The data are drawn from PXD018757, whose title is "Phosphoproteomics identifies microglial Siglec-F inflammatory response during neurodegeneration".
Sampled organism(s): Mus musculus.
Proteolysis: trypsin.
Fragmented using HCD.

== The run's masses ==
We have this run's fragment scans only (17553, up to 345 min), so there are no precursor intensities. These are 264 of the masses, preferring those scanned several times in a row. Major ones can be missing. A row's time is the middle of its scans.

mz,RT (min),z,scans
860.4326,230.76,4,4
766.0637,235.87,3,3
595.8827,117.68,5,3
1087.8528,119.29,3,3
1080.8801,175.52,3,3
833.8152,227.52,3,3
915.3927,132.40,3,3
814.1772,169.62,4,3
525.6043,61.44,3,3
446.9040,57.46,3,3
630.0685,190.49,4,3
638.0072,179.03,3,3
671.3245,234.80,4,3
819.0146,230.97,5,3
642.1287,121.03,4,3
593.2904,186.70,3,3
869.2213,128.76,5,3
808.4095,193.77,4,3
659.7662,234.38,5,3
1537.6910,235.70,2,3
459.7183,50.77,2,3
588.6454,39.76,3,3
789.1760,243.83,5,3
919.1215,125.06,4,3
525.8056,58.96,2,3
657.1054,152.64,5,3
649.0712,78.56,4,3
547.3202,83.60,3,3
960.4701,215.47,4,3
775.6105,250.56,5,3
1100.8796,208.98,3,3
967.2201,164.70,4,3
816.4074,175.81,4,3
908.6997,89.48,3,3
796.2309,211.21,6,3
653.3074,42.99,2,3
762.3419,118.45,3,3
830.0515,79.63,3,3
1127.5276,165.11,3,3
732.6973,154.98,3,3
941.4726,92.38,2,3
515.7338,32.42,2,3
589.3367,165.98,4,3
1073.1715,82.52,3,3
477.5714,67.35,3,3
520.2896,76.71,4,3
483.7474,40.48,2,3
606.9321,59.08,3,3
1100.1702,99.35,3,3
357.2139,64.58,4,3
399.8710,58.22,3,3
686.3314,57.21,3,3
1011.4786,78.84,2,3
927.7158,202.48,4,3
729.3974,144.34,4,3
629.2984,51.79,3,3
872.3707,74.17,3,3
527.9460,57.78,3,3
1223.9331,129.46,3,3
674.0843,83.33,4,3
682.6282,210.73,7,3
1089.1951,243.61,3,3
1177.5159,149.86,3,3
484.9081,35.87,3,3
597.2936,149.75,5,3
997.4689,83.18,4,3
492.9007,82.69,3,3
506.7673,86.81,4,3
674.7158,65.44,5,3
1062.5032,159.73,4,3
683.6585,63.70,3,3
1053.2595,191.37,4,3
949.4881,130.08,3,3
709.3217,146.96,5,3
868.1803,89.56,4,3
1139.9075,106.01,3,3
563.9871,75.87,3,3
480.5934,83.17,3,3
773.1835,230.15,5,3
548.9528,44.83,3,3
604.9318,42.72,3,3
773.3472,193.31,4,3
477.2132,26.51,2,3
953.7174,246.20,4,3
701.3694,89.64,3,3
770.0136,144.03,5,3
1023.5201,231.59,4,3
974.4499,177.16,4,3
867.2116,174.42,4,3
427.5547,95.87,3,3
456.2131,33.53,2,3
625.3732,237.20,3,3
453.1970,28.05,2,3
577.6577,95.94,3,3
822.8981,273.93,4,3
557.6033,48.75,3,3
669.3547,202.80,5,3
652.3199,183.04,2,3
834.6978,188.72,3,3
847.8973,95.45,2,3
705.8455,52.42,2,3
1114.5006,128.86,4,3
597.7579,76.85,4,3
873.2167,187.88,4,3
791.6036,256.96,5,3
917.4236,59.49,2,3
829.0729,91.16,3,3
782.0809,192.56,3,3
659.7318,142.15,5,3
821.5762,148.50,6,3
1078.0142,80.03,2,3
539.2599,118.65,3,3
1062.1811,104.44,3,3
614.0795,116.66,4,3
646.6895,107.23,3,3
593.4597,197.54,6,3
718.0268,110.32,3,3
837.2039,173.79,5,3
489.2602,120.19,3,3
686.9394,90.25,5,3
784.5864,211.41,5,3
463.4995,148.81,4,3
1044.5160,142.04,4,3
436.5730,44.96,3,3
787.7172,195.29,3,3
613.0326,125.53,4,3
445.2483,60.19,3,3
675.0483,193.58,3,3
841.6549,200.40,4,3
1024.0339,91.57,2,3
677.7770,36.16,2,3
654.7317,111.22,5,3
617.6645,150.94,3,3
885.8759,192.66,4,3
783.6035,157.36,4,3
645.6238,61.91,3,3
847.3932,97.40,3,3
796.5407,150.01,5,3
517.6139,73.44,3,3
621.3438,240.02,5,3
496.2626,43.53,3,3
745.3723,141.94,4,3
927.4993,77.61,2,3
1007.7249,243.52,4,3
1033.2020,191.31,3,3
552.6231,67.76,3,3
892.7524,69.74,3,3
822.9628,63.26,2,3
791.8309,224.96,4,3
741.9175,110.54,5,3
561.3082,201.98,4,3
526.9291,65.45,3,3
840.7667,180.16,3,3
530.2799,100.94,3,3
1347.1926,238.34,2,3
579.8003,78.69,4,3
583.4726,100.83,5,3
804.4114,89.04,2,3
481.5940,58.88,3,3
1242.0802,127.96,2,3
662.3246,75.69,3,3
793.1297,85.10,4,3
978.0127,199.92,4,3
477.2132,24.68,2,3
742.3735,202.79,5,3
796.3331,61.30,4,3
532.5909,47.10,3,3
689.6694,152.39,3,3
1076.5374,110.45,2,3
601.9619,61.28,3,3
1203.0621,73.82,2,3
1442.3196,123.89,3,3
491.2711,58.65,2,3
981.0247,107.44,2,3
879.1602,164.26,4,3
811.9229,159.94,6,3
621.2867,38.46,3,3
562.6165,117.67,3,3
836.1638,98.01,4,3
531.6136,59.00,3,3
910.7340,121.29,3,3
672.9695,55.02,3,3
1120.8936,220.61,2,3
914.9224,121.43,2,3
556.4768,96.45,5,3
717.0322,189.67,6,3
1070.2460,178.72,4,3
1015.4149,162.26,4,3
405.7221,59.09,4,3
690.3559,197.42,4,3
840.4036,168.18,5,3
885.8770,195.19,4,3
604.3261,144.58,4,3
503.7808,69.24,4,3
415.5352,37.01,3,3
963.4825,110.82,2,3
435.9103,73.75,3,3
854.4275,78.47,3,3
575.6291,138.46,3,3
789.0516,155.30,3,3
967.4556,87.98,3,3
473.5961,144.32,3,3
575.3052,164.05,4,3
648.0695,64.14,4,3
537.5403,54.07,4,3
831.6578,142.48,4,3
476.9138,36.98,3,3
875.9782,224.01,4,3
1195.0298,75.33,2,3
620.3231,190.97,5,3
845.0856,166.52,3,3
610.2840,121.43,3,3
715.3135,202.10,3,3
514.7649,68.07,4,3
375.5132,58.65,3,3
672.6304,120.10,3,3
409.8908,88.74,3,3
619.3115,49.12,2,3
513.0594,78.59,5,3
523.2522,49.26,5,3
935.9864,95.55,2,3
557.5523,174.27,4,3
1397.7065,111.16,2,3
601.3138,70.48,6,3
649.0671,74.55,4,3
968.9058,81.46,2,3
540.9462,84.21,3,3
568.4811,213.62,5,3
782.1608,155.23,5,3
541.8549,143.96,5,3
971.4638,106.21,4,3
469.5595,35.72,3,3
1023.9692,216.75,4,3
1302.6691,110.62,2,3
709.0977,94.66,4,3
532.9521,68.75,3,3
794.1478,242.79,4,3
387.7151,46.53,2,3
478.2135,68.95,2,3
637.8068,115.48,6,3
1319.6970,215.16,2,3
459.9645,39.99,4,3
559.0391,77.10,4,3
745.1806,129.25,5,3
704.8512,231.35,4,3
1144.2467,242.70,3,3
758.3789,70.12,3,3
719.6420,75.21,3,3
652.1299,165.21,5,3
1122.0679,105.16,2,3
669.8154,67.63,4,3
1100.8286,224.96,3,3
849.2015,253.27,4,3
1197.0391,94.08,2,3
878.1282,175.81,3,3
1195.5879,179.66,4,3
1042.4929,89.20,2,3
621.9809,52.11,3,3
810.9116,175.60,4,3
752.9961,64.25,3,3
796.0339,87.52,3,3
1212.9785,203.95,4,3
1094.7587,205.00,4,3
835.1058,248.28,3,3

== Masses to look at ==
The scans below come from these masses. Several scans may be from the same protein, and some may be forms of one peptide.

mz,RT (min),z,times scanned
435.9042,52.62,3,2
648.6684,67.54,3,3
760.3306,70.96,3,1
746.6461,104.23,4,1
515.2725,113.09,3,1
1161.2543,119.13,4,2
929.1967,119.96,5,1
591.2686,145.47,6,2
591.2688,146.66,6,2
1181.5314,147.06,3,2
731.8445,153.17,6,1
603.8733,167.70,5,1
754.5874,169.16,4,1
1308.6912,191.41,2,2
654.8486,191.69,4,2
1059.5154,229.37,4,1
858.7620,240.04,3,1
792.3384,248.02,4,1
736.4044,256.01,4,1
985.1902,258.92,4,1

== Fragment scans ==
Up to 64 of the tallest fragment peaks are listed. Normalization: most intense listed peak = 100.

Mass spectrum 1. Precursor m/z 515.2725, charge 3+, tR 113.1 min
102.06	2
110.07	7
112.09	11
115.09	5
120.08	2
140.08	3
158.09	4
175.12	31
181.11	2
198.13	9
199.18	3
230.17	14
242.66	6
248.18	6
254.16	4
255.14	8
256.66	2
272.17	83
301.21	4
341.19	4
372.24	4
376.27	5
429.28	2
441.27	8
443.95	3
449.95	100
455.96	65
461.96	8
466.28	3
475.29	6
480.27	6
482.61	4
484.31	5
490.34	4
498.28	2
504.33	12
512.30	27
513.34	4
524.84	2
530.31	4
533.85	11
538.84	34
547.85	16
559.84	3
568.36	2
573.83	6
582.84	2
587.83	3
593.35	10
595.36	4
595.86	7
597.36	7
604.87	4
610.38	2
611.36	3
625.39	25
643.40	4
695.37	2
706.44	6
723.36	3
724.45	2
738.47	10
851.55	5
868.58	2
Ions assigned: 175.12 = y1; 272.17 = y2; 301.21 = b1; 372.24 = b2; 723.36 = b5; 158.09 = y1-NH3; 254.16 = y2-H2O; 255.14 = y2-NH3; 341.19 = y3-H3PO4; 610.38 = y5-H3PO4; 441.27 = b3-H3PO4; 512.30 = b4-H3PO4; 625.39 = b5-H3PO4; 738.47 = b6-H3PO4; 851.55 = b7-H3PO4; 504.33 = b8-H3PO4(2+); 587.83 = b9-H3PO4(2+); 695.37 = a5; 482.61 = prec-H3PO4(3+); 112.09 = imm. R-NH3; 230.17 = cleaved tag
ID: (+229.16)-AAS(+79.97)ALLLRS(+79.97)PR 99%
Source protein: Iron-sulfur cluster assembly enzyme ISCU (Iscu, Q9D7P6)

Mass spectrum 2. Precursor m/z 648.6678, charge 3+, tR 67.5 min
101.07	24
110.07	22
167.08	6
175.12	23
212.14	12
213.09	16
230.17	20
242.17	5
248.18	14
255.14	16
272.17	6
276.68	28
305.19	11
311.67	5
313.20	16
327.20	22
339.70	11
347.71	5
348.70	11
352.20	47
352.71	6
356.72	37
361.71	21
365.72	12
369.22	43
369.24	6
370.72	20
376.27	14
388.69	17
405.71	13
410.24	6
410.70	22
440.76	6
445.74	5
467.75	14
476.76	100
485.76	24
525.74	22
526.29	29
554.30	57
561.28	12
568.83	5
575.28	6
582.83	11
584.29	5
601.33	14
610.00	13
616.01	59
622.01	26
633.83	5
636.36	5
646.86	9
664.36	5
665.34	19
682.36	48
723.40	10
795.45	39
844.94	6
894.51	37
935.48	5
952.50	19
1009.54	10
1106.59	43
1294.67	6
Ions assigned: 175.12 = y1; 272.17 = y2; 369.22 = y3; 554.30 = y5; 682.36 = y6; 795.45 = y7; 894.51 = y8; 1009.54 = y9; 1106.59 = y10; 1294.67 = y12; 242.17 = b2(2+); 525.74 = b7(2+); 575.28 = b8(2+); 255.14 = y2-NH3; 352.20 = y3-NH3; 665.34 = y6-NH3; 276.68 = b3-H3PO4(2+); 327.20 = b4-H3PO4(2+); 370.72 = b5-H3PO4(2+); 410.70 = b5-H2O(2+); 952.50 = b7-H3PO4; 476.76 = b7-H3PO4(2+); 526.29 = b8-H3PO4(2+); 582.83 = b9-H3PO4(2+); 646.86 = b10-H3PO4(2+); 616.01 = prec-H3PO4(3+); 213.09 = int PD; 101.07 = imm. Q; 230.17 = cleaved tag
ID: (+229.16)-RPS(+79.97)TSPDVLQGQPPR 95%
Source protein: Ubiquitin-conjugating enzyme E2 J1 (Ube2j1, Q9JJZ4)

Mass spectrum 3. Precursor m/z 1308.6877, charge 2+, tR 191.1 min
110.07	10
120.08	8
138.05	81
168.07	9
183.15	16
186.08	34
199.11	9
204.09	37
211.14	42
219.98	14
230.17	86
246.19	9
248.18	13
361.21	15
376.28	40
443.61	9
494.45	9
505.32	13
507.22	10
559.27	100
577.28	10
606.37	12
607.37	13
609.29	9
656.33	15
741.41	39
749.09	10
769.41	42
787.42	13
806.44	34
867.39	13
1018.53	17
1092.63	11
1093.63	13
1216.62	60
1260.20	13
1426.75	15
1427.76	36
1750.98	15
Ions assigned: 376.28 = y1; 505.32 = y2; 606.37 = y3; 806.44 = y5; 1018.53 = y7; 1216.62 = y9; 1426.75 = y11; 361.21 = b1; 867.39 = b5; 559.27 = b3-H3PO4; 656.33 = b4-H3PO4; 769.41 = b5-H3PO4; 1092.63 = b8-H3PO4; 183.15 = int PI-CO; 199.11 = int PT; 211.14 = int PI; 230.17 = cleaved tag; 1093.63 = b8-H3PO4 iso1
ID: (+229.16)-MES(+79.97)PIPILPLPTPDAETEK(+229.16) 99%
Source protein: Septin-5 (Septin5, Q9Z2Q6)

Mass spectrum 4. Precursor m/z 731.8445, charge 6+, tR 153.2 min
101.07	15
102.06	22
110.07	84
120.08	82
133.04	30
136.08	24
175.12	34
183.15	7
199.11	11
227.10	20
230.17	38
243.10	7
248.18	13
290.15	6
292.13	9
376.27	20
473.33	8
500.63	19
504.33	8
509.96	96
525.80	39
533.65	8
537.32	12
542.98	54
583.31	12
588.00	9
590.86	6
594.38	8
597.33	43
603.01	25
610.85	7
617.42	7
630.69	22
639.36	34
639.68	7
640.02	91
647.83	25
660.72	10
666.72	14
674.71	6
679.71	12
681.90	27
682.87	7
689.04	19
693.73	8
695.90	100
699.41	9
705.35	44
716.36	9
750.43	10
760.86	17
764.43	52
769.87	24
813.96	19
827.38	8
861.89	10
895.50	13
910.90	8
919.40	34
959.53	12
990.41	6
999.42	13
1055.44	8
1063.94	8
Ions assigned: 175.12 = y1; 290.15 = y2; 525.80 = y6(2+); 583.31 = y7(2+); 647.83 = y8(2+); 705.35 = y9(2+); 769.87 = y10(2+); 827.38 = y11(2+); 999.42 = y21(3+); 716.36 = b4; 537.32 = b5(2+); 610.85 = b6(2+); 639.36 = b7(2+); 695.90 = b8(2+); 764.43 = b9(2+); 509.96 = b9(3+); 813.96 = b10(2+); 542.98 = b10(3+); 895.50 = b11(2+); 597.33 = b11(3+); 959.53 = b12(2+); 640.02 = b12(3+); 689.04 = b13(3+); 760.86 = y10-H2O(2+); 861.89 = y12-H3PO4(2+); 919.40 = y13-H3PO4(2+); 1063.94 = y15-H3PO4(2+); 199.11 = int PE-CO; 227.10 = int PE; 292.13 = int YQ; 101.07 = imm. Q; 102.06 = imm. E; 110.07 = imm. H; 120.08 = imm. F; 133.04 = imm. C(cam); 136.08 = imm. Y; 230.17 = cleaved tag
ID: (+229.16)-EEIDK(+229.16)FGIHVYQFPEC(+57.02)DS(+79.97)DEDEDFK(+229.16)QQDR 99%
Source protein: Septin-5 (Septin5, Q9Z2Q6)

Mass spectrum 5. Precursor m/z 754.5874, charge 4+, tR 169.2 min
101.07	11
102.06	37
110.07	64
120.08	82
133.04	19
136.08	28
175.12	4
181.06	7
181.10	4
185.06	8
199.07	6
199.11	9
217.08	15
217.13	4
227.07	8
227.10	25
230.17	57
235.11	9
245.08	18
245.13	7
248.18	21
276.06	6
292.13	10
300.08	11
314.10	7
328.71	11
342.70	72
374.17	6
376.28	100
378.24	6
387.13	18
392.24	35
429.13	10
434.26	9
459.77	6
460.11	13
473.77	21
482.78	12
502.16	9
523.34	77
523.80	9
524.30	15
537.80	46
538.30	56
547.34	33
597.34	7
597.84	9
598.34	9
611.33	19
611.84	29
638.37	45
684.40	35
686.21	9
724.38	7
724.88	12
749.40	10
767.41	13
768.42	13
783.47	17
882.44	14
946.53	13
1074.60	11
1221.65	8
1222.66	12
Ions assigned: 376.28 = y1; 523.34 = y2; 638.37 = y3; 767.41 = y4; 882.44 = y5; 434.26 = b2; 547.34 = b3; 684.40 = b4; 342.70 = b4(2+); 783.47 = b5; 392.24 = b5(2+); 946.53 = b6; 473.77 = b6(2+); 1074.60 = b7; 537.80 = b7(2+); 611.33 = b8(2+); 724.38 = b10(2+); 749.40 = y4-H2O; 199.11 = int PE-CO; 217.08 = int DE-CO; 217.13 = int FP-CO; 227.07 = int DE-H2O; 227.10 = int PE; 245.08 = int DE; 245.13 = int FP; 276.06 = int C(+57.02)D; 292.13 = int YQ; 374.17 = int FPE; 387.13 = int PEC(+57.02); 502.16 = int PEC(+57.02)D; 101.07 = imm. Q; 102.06 = imm. E; 110.07 = imm. H; 120.08 = imm. F; 133.04 = imm. C(cam); 136.08 = imm. Y; 230.17 = cleaved tag; 538.30 = b7(2+) iso1; 611.84 = b8(2+) iso1; 724.88 = b10(2+) iso1
ID: (+229.16)-FGIHVYQFPEC(+57.02)DS(+79.97)DEDEDFK(+229.16) 99%
Source protein: Septin-5 (Septin5, Q9Z2Q6)

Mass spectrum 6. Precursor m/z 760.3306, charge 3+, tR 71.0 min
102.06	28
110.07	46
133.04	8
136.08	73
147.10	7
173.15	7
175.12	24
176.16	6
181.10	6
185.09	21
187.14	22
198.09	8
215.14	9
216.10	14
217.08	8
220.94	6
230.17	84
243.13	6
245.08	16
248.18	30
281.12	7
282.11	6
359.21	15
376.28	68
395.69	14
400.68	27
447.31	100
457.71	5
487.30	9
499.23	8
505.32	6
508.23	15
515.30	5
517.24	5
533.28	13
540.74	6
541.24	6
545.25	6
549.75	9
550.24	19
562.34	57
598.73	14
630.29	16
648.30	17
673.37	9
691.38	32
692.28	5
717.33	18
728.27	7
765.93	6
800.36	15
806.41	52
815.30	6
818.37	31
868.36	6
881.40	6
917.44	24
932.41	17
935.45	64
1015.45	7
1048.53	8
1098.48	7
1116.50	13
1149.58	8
Ions assigned: 376.28 = y1; 447.31 = y2; 499.23 = b6(2+); 1098.48 = b7; 549.75 = b7(2+); 868.36 = y12-H2O(2+); 540.74 = b7-H2O(2+); 541.24 = b7-NH3(2+); 102.06 = imm. E; 133.04 = imm. C(cam); 136.08 = imm. Y; 230.17 = cleaved tag
ID: (+229.16)-S(+79.97)ENSNRTC(+57.02)SM(+15.99)PY(+79.97)AK(+229.16) 25%; or (+229.16)-SENS(+79.97)NRTC(+57.02)S(+79.97)M(+15.99)PYAK(+229.16) 20%; or (+229.16)-SENS(+79.97)NRTC(+57.02)SM(+15.99)PY(+79.97)AK(+229.16) 15%; or (+229.16)-S(+79.97)ENSNRTC(+57.02)S(+79.97)M(+15.99)PYAK(+229.16) 15%; or other 25%
The fragments leave the site open.
Source protein: Adenomatous polyposis coli protein (Apc, Q61315), if the peptide is right

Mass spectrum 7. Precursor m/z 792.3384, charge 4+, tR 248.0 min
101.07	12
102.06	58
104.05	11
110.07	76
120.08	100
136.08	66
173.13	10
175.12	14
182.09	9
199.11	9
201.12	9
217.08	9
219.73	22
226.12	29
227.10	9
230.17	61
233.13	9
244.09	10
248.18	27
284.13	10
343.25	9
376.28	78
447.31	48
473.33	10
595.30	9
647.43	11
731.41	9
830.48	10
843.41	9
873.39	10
Ions assigned: nothing assigned
ID: unidentified

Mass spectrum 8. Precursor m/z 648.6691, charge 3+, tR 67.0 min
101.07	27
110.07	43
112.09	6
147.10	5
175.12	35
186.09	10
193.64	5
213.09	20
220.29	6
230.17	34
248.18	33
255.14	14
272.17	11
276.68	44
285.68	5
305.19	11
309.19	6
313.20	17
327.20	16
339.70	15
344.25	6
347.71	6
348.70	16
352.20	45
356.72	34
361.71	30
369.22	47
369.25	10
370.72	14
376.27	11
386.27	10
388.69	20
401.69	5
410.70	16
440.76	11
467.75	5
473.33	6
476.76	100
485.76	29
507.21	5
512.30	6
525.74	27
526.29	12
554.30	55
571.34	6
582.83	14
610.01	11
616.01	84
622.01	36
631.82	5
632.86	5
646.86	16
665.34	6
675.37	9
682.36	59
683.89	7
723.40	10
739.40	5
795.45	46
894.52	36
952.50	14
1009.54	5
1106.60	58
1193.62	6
Same precursor as scan 2. The peaks in common include scan 2's y2, y3, y5, y6, y7, y8, y9 and y10.
Ions assigned: 175.12 = y1; 272.17 = y2; 369.22 = y3; 554.30 = y5; 682.36 = y6; 795.45 = y7; 894.52 = y8; 1009.54 = y9; 1106.60 = y10; 1193.62 = y11; 386.27 = b1; 193.64 = b1(2+); 525.74 = b7(2+); 631.82 = b9(2+); 255.14 = y2-NH3; 352.20 = y3-NH3; 665.34 = y6-NH3; 276.68 = b3-H3PO4(2+); 327.20 = b4-H3PO4(2+); 370.72 = b5-H3PO4(2+); 410.70 = b5-H2O(2+); 952.50 = b7-H3PO4; 476.76 = b7-H3PO4(2+); 526.29 = b8-H3PO4(2+); 582.83 = b9-H3PO4(2+); 646.86 = b10-H3PO4(2+); 675.37 = b11-H3PO4(2+); 739.40 = b12-H3PO4(2+); 616.01 = prec-H3PO4(3+); 186.09 = int QG; 213.09 = int PD; 101.07 = imm. Q; 112.09 = imm. R-NH3; 230.17 = cleaved tag
ID: (+229.16)-RPS(+79.97)TSPDVLQGQPPR 80%; or (+229.16)-RPST(+79.97)SPDVLQGQPPR 15%
The fragments leave the site open.
Source protein: Ubiquitin-conjugating enzyme E2 J1 (Ube2j1, Q9JJZ4)

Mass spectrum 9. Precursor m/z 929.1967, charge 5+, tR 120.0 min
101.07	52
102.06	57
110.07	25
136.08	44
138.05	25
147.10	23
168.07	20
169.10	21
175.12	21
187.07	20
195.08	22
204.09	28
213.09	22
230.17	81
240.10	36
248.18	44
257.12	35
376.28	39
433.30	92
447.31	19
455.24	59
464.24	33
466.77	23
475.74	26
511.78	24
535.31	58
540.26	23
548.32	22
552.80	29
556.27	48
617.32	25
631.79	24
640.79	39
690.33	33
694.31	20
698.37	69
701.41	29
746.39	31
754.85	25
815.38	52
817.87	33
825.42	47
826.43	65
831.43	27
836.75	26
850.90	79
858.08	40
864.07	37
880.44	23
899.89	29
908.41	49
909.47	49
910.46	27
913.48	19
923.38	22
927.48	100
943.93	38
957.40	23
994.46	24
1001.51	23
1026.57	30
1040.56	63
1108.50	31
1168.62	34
Ions assigned: 376.28 = y1; 433.30 = y2; 548.32 = y3; 466.77 = y6(2+); 552.80 = y8(2+); 617.32 = y9(2+); 535.31 = b3; 698.37 = b4; 826.43 = b5; 927.48 = b6; 1040.56 = b7; 1168.62 = b8; 899.89 = y14-H3PO4(2+); 957.40 = y15-H3PO4(2+); 909.47 = b6-H2O; 101.07 = imm. Q; 102.06 = imm. E; 136.08 = imm. Y; 230.17 = cleaved tag
ID: (+229.16)-FTGYQTIQQQSSSETEGEGGNTADAS(+79.97)S(+79.97)EEEGDRVEDGK(+229.16) 45%; or other 55%
Source protein: Hepatoma-derived growth factor-related protein 3 (Hdgfl3, Q9JMG7), if the peptide is right

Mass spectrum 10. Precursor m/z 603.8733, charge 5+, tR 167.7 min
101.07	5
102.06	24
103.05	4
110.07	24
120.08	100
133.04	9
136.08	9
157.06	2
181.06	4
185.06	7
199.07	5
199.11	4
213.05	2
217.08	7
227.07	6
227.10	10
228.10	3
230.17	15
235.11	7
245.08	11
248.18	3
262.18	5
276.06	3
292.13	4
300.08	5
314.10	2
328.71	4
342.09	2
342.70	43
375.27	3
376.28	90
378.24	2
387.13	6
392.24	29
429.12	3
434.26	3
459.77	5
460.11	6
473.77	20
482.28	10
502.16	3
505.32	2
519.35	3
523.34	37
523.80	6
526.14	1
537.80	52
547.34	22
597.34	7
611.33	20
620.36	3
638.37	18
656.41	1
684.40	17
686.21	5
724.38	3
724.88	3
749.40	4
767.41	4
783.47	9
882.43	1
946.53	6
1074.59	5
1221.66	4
The same neutral mass as scan 5, in a different charge state. Recurring here: that scan's b7(2+), b8(2+), b10(2+), y1, y2, y3, y4 and y5.
Ions assigned: 376.28 = y1; 523.34 = y2; 262.18 = y2(2+); 638.37 = y3; 767.41 = y4; 882.43 = y5; 434.26 = b2; 547.34 = b3; 684.40 = b4; 342.70 = b4(2+); 783.47 = b5; 392.24 = b5(2+); 946.53 = b6; 473.77 = b6(2+); 1074.59 = b7; 537.80 = b7(2+); 1221.66 = b8; 611.33 = b8(2+); 724.38 = b10(2+); 620.36 = y3-H2O; 749.40 = y4-H2O; 519.35 = a3; 656.41 = a4; 199.11 = int PE-CO; 217.08 = int DE-CO; 227.07 = int DE-H2O; 227.10 = int PE; 245.08 = int DE; 276.06 = int C(+57.02)D; 292.13 = int YQ; 387.13 = int PEC(+57.02); 502.16 = int PEC(+57.02)D; 101.07 = imm. Q; 102.06 = imm. E; 110.07 = imm. H; 120.08 = imm. F; 133.04 = imm. C(cam); 136.08 = imm. Y; 230.17 = cleaved tag; 724.88 = b10(2+) iso1
ID: (+229.16)-FGIHVYQFPEC(+57.02)DS(+79.97)DEDEDFK(+229.16) 99%
Source protein: Septin-5 (Septin5, Q9Z2Q6)

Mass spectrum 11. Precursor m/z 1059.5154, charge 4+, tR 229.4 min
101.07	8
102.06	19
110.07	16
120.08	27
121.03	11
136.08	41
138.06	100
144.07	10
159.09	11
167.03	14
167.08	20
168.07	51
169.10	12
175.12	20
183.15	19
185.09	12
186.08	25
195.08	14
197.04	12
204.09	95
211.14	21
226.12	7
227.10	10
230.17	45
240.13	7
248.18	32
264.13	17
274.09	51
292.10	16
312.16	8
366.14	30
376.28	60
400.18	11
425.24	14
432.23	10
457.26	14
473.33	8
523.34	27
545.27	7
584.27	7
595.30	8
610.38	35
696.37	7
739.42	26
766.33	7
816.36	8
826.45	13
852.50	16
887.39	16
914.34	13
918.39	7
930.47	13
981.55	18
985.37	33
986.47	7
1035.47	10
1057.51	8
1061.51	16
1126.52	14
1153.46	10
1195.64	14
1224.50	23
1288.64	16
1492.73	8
Ions assigned: 376.28 = y1; 523.34 = y2; 610.38 = y3; 739.42 = y4; 852.50 = y5; 981.55 = y6; 1195.64 = y8; 432.23 = b2; 914.34 = b6; 985.37 = b7; 1153.46 = b9; 1224.50 = b10; 816.36 = b6-H3PO4; 887.39 = b7-H3PO4; 1126.52 = b10-H3PO4; 240.13 = int AAP; 400.18 = int PSTN; 425.24 = int PLVD; 584.27 = int PSPSTN; 102.06 = imm. E; 120.08 = imm. F; 230.17 = cleaved tag
ID: (+229.16)-SDS(+79.97)DEAAPAAPS(+79.97)PPPSPLAPSPSTNPLVDVELESFK(+229.16) 40%; or (+229.16)-SDS(+79.97)DEAAPAAPSPPPS(+79.97)PLAPSPSTNPLVDVELESFK(+229.16) 25%; or (+229.16)-SDS(+79.97)DEAAPAAPSPPPSPLAPS(+79.97)PSTNPLVDVELESFK(+229.16) 20%
The fragments leave the site open.
Source protein: Mitogen-activated protein kinase kinase kinase 10 (Map3k10, Q66L42)

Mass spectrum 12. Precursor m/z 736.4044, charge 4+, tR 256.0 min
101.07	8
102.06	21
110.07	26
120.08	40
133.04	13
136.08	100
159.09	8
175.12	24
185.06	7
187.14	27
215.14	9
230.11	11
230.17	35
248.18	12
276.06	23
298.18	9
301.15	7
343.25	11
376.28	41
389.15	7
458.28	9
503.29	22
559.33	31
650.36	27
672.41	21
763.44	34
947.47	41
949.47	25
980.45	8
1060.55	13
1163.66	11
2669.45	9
Ions assigned: 175.12 = y1; 503.29 = y4; 650.36 = y5; 763.44 = y6; 343.25 = b1; 458.28 = b2; 559.33 = b3; 672.41 = b4; 947.47 = b6; 1060.55 = b7; 187.14 = int TL-CO; 215.14 = int TL; 230.11 = int TQ; 276.06 = int C(+57.02)D; 301.15 = int TQA; 389.15 = int LC(+57.02)D; 101.07 = imm. Q; 102.06 = imm. E; 120.08 = imm. F; 133.04 = imm. C(cam); 136.08 = imm. Y; 230.17 = cleaved tag
ID: (+229.16)-LDTLC(+57.02)DLYETLTITQAVIFLNTR 60%; or (+229.16)-LDTLC(+57.02)DLYETLTITQAVIFINTR 30%
The sequence fits with Ile and with Leu.
Source protein: Eukaryotic initiation factor 4A-II (Eif4a2, P10630) (or a close relative)

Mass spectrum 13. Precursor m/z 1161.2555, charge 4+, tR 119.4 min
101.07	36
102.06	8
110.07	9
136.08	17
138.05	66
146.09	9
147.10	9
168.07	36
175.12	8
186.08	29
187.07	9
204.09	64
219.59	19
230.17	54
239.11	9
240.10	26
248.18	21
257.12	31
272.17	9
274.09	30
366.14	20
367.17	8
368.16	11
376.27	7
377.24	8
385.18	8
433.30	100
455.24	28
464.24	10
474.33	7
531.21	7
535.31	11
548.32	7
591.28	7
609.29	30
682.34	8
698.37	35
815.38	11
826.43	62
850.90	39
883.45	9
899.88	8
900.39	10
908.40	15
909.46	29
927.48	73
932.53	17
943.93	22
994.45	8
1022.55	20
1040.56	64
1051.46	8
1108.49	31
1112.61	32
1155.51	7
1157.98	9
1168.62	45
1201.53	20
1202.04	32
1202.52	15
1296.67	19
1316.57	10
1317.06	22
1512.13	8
Ions assigned: 376.27 = y1; 433.30 = y2; 548.32 = y3; 932.53 = y6; 377.24 = b1; 535.31 = b3; 698.37 = b4; 826.43 = b5; 927.48 = b6; 1040.56 = b7; 1168.62 = b8; 1296.67 = b9; 899.88 = y14-H3PO4(2+); 909.46 = b6-H2O; 1022.55 = b7-H2O; 385.18 = int QQQ; 101.07 = imm. Q; 102.06 = imm. E; 136.08 = imm. Y; 230.17 = cleaved tag; 900.39 = y14-H3PO4(2+) iso1
ID: (+229.16)-FTGYQTIQQQSSSETEGEGGNTADAS(+79.97)S(+79.97)EEEGDRVEDGK(+229.16) 15%; or (+229.16)-FTGYQTIQQQS(+79.97)SSETEGEGGNTADAS(+79.97)SEEEGDRVEDGK(+229.16) 5%; or (+229.16)-FTGYQTIQQQS(+79.97)SSETEGEGGNTADASS(+79.97)EEEGDRVEDGK(+229.16) 5%; or (+229.16)-FTGYQTIQQQSS(+79.97)SETEGEGGNTADAS(+79.97)SEEEGDRVEDGK(+229.16) 5%; or other 70%
The fragments leave the site open.
Source protein: Hepatoma-derived growth factor-related protein 3 (Hdgfl3, Q9JMG7), if the peptide is right

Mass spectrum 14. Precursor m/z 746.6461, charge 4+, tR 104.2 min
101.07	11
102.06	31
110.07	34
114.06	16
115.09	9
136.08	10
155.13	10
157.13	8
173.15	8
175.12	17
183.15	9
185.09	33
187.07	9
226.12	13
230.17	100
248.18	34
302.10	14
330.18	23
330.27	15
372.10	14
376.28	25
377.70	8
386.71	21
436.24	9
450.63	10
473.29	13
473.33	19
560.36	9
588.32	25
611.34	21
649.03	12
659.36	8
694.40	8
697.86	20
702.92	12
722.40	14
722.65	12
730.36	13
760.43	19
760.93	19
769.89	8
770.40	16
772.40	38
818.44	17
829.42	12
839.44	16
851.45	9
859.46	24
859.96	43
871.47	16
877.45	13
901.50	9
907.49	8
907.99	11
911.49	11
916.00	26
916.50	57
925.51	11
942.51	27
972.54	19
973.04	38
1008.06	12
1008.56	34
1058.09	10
Ions assigned: nothing assigned
ID: no peptide assigned

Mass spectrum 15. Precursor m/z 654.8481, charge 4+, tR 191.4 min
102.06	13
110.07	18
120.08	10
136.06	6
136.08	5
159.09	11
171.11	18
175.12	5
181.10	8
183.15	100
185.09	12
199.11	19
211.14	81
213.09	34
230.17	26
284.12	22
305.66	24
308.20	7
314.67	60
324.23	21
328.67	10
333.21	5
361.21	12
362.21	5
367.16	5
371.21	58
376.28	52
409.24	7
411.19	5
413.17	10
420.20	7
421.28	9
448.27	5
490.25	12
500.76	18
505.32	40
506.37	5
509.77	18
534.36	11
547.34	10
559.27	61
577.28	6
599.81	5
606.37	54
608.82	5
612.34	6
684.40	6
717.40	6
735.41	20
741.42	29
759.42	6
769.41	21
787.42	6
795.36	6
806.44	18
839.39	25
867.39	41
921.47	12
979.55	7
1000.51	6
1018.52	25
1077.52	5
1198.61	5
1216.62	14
Same neutral mass as scan 3, in a different charge state and at about the same time. Shared peaks include that scan's b1, b5, y1, y2, y3, y5, y7 and y9.
Ions assigned: 376.28 = y1; 505.32 = y2; 606.37 = y3; 735.41 = y4; 806.44 = y5; 921.47 = y6; 1018.52 = y7; 509.77 = y7(2+); 1216.62 = y9; 608.82 = y9(2+); 361.21 = b1; 490.25 = b2; 867.39 = b5; 1077.52 = b7; 717.40 = y4-H2O; 1000.51 = y7-H2O; 500.76 = y7-H2O(2+); 1198.61 = y9-H2O; 599.81 = y9-H2O(2+); 559.27 = b3-H3PO4; 769.41 = b5-H3PO4; 979.55 = b7-H3PO4; 333.21 = a1; 839.39 = a5; 284.12 = int PDA; 308.20 = int PIP; 324.23 = int IPI; 409.24 = int PLPT; 411.19 = int PTPD; 413.17 = int PDAE; 421.28 = int PIPI; 534.36 = int PIPIL; 102.06 = imm. E; 230.17 = cleaved tag
ID: (+229.16)-MES(+79.97)PIPILPLPTPDAETEK(+229.16) 99%
Source protein: Septin-5 (Septin5, Q9Z2Q6)

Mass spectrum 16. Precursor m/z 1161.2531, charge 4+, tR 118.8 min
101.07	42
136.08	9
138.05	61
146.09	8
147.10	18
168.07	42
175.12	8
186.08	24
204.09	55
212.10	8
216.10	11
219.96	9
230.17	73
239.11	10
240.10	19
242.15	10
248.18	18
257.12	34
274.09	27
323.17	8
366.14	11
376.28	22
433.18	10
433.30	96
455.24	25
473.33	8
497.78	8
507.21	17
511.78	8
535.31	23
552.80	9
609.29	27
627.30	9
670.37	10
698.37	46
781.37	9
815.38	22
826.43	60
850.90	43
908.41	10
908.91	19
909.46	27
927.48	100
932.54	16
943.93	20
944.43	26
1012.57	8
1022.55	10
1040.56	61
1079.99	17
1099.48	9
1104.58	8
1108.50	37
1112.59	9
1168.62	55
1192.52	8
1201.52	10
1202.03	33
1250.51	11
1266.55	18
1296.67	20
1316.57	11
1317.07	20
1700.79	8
Ions assigned: 376.28 = y1; 433.30 = y2; 932.54 = y6; 1104.58 = y8; 552.80 = y8(2+); 535.31 = b3; 698.37 = b4; 826.43 = b5; 927.48 = b6; 1040.56 = b7; 1168.62 = b8; 1296.67 = b9; 1250.51 = y22-H3PO4(2+); 909.46 = b6-H2O; 1022.55 = b7-H2O; 670.37 = a4; 1012.57 = a7; 101.07 = imm. Q; 136.08 = imm. Y; 230.17 = cleaved tag
ID: (+229.16)-FTGYQTIQQQSSSETEGEGGNT(+79.97)ADASS(+79.97)EEEGDRVEDGK(+229.16) 10%; or (+229.16)-FTGYQTIQQQSSSETEGEGGNT(+79.97)ADAS(+79.97)SEEEGDRVEDGK(+229.16) 10%; or (+229.16)-FTGYQTIQQQS(+79.97)SSETEGEGGNTADASS(+79.97)EEEGDRVEDGK(+229.16) 5%; or (+229.16)-FTGYQTIQQQSS(+79.97)SETEGEGGNTADASS(+79.97)EEEGDRVEDGK(+229.16) 5%; or other 70%
The fragments leave the site open.
Source protein: Hepatoma-derived growth factor-related protein 3 (Hdgfl3, Q9JMG7), if the peptide is right

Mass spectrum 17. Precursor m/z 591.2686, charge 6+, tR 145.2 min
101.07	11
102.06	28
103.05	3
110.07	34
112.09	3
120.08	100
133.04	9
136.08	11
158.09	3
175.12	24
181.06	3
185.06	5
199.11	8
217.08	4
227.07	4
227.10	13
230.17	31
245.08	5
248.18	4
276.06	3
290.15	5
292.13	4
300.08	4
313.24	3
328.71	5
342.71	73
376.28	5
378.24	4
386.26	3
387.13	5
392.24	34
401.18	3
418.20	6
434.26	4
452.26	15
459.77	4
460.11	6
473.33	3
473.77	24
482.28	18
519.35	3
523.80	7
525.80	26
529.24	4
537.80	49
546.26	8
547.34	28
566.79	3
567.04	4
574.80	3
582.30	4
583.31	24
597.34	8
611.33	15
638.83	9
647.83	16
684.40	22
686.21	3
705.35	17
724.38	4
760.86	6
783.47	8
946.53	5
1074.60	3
Compared with scan 10, this peptide measures about 527.24 Da heavier. Recurring here: scan 10's b5, b5(2+), b6, b6(2+), b7, b7(2+), b8(2+) and b10(2+). Moved by the same mass, divided by the ion's charge: scan 10's y2(2+) to 525.80 (y6(2+) here).
Ions assigned: 175.12 = y1; 290.15 = y2; 418.20 = y3; 546.26 = y4; 452.26 = y5(2+); 525.80 = y6(2+); 583.31 = y7(2+); 647.83 = y8(2+); 705.35 = y9(2+); 434.26 = b2; 547.34 = b3; 684.40 = b4; 342.71 = b4(2+); 783.47 = b5; 392.24 = b5(2+); 946.53 = b6; 473.77 = b6(2+); 1074.60 = b7; 537.80 = b7(2+); 611.33 = b8(2+); 724.38 = b10(2+); 158.09 = y1-NH3; 401.18 = y3-NH3; 529.24 = y4-NH3; 574.80 = y7-NH3(2+); 638.83 = y8-H2O(2+); 760.86 = y10-H2O(2+); 519.35 = a3; 199.11 = int PE-CO; 217.08 = int DE-CO; 227.07 = int DE-H2O; 227.10 = int PE; 245.08 = int DE; 276.06 = int C(+57.02)D; 292.13 = int YQ; 387.13 = int PEC(+57.02); 101.07 = imm. Q; 102.06 = imm. E; 110.07 = imm. H; 112.09 = imm. R-NH3; 120.08 = imm. F; 133.04 = imm. C(cam); 136.08 = imm. Y; 230.17 = cleaved tag
ID: (+229.16)-FGIHVYQFPEC(+57.02)DS(+79.97)DEDEDFK(+229.16)QQDR 99%
Source protein: Septin-5 (Septin5, Q9Z2Q6)

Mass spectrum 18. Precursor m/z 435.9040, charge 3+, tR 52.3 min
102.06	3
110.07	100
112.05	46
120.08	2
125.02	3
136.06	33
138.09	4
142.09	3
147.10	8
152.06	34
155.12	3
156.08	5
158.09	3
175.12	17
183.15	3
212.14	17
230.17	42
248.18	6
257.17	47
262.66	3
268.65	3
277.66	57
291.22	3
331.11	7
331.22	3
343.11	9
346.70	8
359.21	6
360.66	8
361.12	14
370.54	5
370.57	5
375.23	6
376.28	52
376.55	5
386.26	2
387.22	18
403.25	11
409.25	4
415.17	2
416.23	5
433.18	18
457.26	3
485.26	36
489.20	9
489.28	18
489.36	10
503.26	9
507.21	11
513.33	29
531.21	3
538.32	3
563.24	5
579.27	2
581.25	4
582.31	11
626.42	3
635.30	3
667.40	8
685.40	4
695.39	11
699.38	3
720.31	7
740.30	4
Ions assigned: 376.28 = y1; 513.33 = y2; 257.17 = y2(2+); 626.42 = y3; 359.21 = b1; 416.23 = b2; 485.26 = b3-H3PO4; 582.31 = b4-H3PO4; 695.39 = b5-H3PO4; 331.22 = a1; 403.25 = prec-H3PO4(3+); 102.06 = imm. E; 110.07 = imm. H; 230.17 = cleaved tag
ID: (+229.16)-EGS(+79.97)PLHK(+229.16) 99%
Source protein: CAP-Gly domain-containing linker protein 2 (Clip2, Q9Z0H8)

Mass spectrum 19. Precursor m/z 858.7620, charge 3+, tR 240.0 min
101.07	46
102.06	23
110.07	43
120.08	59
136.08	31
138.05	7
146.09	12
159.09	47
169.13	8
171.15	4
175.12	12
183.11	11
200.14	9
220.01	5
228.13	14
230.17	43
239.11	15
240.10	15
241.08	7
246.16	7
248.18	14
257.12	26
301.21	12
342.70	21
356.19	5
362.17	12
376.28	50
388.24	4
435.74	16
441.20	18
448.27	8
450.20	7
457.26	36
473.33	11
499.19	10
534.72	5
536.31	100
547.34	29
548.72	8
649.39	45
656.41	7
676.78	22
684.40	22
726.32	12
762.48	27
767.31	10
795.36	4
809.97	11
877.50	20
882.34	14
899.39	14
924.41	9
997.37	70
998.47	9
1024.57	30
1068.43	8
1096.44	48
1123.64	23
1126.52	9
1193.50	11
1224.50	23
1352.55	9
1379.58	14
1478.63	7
Ions assigned: 376.28 = y1; 536.31 = y2; 649.39 = y3; 762.48 = y4; 877.50 = y5; 1024.57 = y6; 1123.64 = y7; 301.21 = b1; 388.24 = b2; 767.31 = b5; 882.34 = b6; 997.37 = b7; 1096.44 = b8; 1224.50 = b9; 1352.55 = b10; 457.26 = b3-H3PO4; 899.39 = b7-H3PO4; 998.47 = b8-H3PO4; 1126.52 = b9-H3PO4; 200.14 = int VQ-CO; 228.13 = int VQ; 257.12 = int QQ; 356.19 = int VQQ; 362.17 = int VFD; 101.07 = imm. Q; 120.08 = imm. F; 230.17 = cleaved tag
ID: (+229.16)-ASS(+79.97)PDDDVQQVVFDLIC(+57.02)K(+229.16) 98%
Source protein: Protein DOP1A (Dop1a, Q8BL99)

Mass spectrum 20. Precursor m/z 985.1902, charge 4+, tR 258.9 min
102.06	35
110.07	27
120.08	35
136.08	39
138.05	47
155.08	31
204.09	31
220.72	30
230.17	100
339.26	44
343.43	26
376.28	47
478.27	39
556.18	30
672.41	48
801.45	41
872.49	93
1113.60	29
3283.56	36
Ions assigned: nothing assigned
ID: no confident match

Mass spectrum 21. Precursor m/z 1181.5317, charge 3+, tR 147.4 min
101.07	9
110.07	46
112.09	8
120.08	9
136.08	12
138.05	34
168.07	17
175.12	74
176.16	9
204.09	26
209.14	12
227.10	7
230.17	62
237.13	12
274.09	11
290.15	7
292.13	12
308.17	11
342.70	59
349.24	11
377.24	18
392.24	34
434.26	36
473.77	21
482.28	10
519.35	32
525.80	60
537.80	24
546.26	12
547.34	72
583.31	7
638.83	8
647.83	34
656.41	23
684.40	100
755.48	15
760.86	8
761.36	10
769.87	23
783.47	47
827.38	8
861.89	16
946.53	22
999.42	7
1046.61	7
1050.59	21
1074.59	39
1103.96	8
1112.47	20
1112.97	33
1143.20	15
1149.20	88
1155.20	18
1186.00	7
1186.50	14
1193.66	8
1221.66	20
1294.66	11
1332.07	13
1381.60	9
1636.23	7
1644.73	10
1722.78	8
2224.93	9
Same neutral mass as scan 17, at another charge, but 2 min later. Recurring here: scan 17's b7, b7(2+), y1, y2, y4, y6(2+), y7(2+) and y8(2+).
Ions assigned: 175.12 = y1; 290.15 = y2; 546.26 = y4; 1050.59 = y6; 525.80 = y6(2+); 583.31 = y7(2+); 1294.66 = y8; 647.83 = y8(2+); 769.87 = y10(2+); 827.38 = y11(2+); 377.24 = b1; 434.26 = b2; 547.34 = b3; 684.40 = b4; 342.70 = b4(2+); 783.47 = b5; 392.24 = b5(2+); 946.53 = b6; 473.77 = b6(2+); 1074.59 = b7; 537.80 = b7(2+); 1221.66 = b8; 638.83 = y8-H2O(2+); 760.86 = y10-H2O(2+); 861.89 = y12-H3PO4(2+); 999.42 = y14-H3PO4(2+); 1112.47 = y16-H3PO4(2+); 1186.00 = y17-H3PO4(2+); 349.24 = a1; 519.35 = a3; 656.41 = a4; 755.48 = a5; 1193.66 = a8; 209.14 = int HV-CO; 227.10 = int PE; 237.13 = int HV; 292.13 = int YQ; 308.17 = int GIH; 101.07 = imm. Q; 110.07 = imm. H; 112.09 = imm. R-NH3; 120.08 = imm. F; 136.08 = imm. Y; 230.17 = cleaved tag; 761.36 = y10-H2O(2+) iso1; 1112.97 = y16-H3PO4(2+) iso1; 1186.50 = y17-H3PO4(2+) iso1
ID: (+229.16)-FGIHVYQFPEC(+57.02)DS(+79.97)DEDEDFK(+229.16)QQDR 99%
Source protein: Septin-5 (Septin5, Q9Z2Q6)

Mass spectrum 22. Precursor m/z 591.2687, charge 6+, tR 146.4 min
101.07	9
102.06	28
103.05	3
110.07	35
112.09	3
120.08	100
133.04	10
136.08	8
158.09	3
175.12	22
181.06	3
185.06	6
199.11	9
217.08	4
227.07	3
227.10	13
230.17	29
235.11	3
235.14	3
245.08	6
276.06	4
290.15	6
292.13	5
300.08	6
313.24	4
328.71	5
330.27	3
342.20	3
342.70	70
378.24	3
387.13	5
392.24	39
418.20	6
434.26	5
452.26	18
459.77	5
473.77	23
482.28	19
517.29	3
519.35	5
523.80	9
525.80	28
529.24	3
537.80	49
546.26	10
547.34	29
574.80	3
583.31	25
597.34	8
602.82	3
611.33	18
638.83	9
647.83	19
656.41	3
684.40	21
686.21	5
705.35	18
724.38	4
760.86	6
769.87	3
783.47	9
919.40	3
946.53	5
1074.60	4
Same precursor as scan 17. The peaks in common include scan 17's y2, y3, y4, y5(2+), y6(2+), y7(2+), y8(2+) and y9(2+).
Ions assigned: 175.12 = y1; 290.15 = y2; 418.20 = y3; 546.26 = y4; 452.26 = y5(2+); 525.80 = y6(2+); 583.31 = y7(2+); 647.83 = y8(2+); 705.35 = y9(2+); 769.87 = y10(2+); 434.26 = b2; 547.34 = b3; 684.40 = b4; 342.70 = b4(2+); 783.47 = b5; 392.24 = b5(2+); 946.53 = b6; 473.77 = b6(2+); 1074.60 = b7; 537.80 = b7(2+); 611.33 = b8(2+); 724.38 = b10(2+); 158.09 = y1-NH3; 529.24 = y4-NH3; 517.29 = y6-NH3(2+); 574.80 = y7-NH3(2+); 638.83 = y8-H2O(2+); 760.86 = y10-H2O(2+); 919.40 = y13-H3PO4(2+); 602.82 = b8-NH3(2+); 519.35 = a3; 656.41 = a4; 199.11 = int PE-CO; 217.08 = int DE-CO; 227.07 = int DE-H2O; 227.10 = int PE; 245.08 = int DE; 276.06 = int C(+57.02)D; 292.13 = int YQ; 387.13 = int PEC(+57.02); 101.07 = imm. Q; 102.06 = imm. E; 110.07 = imm. H; 112.09 = imm. R-NH3; 120.08 = imm. F; 133.04 = imm. C(cam); 136.08 = imm. Y; 230.17 = cleaved tag
ID: (+229.16)-FGIHVYQFPEC(+57.02)DS(+79.97)DEDEDFK(+229.16)QQDR 99%
Source protein: Septin-5 (Septin5, Q9Z2Q6)

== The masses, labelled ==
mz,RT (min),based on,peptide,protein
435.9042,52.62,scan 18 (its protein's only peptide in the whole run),(+229.16)-EGS(+79.97)PLHK(+229.16),Clip2 (rests on one peptide)
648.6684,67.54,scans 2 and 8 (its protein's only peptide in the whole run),(+229.16)-RPS(+79.97)TSPDVLQGQPPR,Ube2j1 (rests on one peptide)
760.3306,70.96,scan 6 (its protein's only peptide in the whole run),(+229.16)-S(+79.97)ENSNRTC(+57.02)SM(+15.99)PY(+79.97)AK(+229.16) (only a guess),"Apc, if the peptide is right (rests on one peptide)"
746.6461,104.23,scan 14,not assigned,-
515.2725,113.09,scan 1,(+229.16)-AAS(+79.97)ALLLRS(+79.97)PR,Iscu
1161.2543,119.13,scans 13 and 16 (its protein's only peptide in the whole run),(+229.16)-FTGYQTIQQQSSSETEGEGGNTADAS(+79.97)S(+79.97)EEEGDRVEDGK(+229.16) (only a guess),"Hdgfl3, if the peptide is right (rests on one peptide)"
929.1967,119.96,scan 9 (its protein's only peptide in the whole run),(+229.16)-FTGYQTIQQQSSSETEGEGGNTADAS(+79.97)S(+79.97)EEEGDRVEDGK(+229.16) (only a guess),"Hdgfl3, if the peptide is right (rests on one peptide)"
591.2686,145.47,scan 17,(+229.16)-FGIHVYQFPEC(+57.02)DS(+79.97)DEDEDFK(+229.16)QQDR,Septin5
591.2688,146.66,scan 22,(+229.16)-FGIHVYQFPEC(+57.02)DS(+79.97)DEDEDFK(+229.16)QQDR,Septin5
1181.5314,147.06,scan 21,(+229.16)-FGIHVYQFPEC(+57.02)DS(+79.97)DEDEDFK(+229.16)QQDR,Septin5
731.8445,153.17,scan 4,(+229.16)-EEIDK(+229.16)FGIHVYQFPEC(+57.02)DS(+79.97)DEDEDFK(+229.16)QQDR,Septin5
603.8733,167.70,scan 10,(+229.16)-FGIHVYQFPEC(+57.02)DS(+79.97)DEDEDFK(+229.16),Septin5
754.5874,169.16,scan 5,(+229.16)-FGIHVYQFPEC(+57.02)DS(+79.97)DEDEDFK(+229.16),Septin5
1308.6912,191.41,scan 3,(+229.16)-MES(+79.97)PIPILPLPTPDAETEK(+229.16),Septin5
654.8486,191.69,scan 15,(+229.16)-MES(+79.97)PIPILPLPTPDAETEK(+229.16),Septin5
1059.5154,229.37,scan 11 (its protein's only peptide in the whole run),(+229.16)-SDS(+79.97)DEAAPAAPS(+79.97)PPPSPLAPSPSTNPLVDVELESFK(+229.16) (site uncertain),Map3k10 (rests on one peptide)
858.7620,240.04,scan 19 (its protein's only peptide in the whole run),(+229.16)-ASS(+79.97)PDDDVQQVVFDLIC(+57.02)K(+229.16),Dop1a (rests on one peptide)
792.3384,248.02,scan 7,not assigned,-
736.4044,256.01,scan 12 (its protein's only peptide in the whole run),(+229.16)-LDTLC(+57.02)DLYETLTITQAVIFLNTR (I or L uncertain),Eif4a2 (or a close relative) (rests on one peptide)
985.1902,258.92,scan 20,not assigned,-

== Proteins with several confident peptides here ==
- Scans 3, 4, 5, 10, 15, 17, 21 and 22: 4 peptides of Septin-5 (Septin5, Q9Z2Q6). These scans cover residues 208-236 and 325-343 of its 369 residues.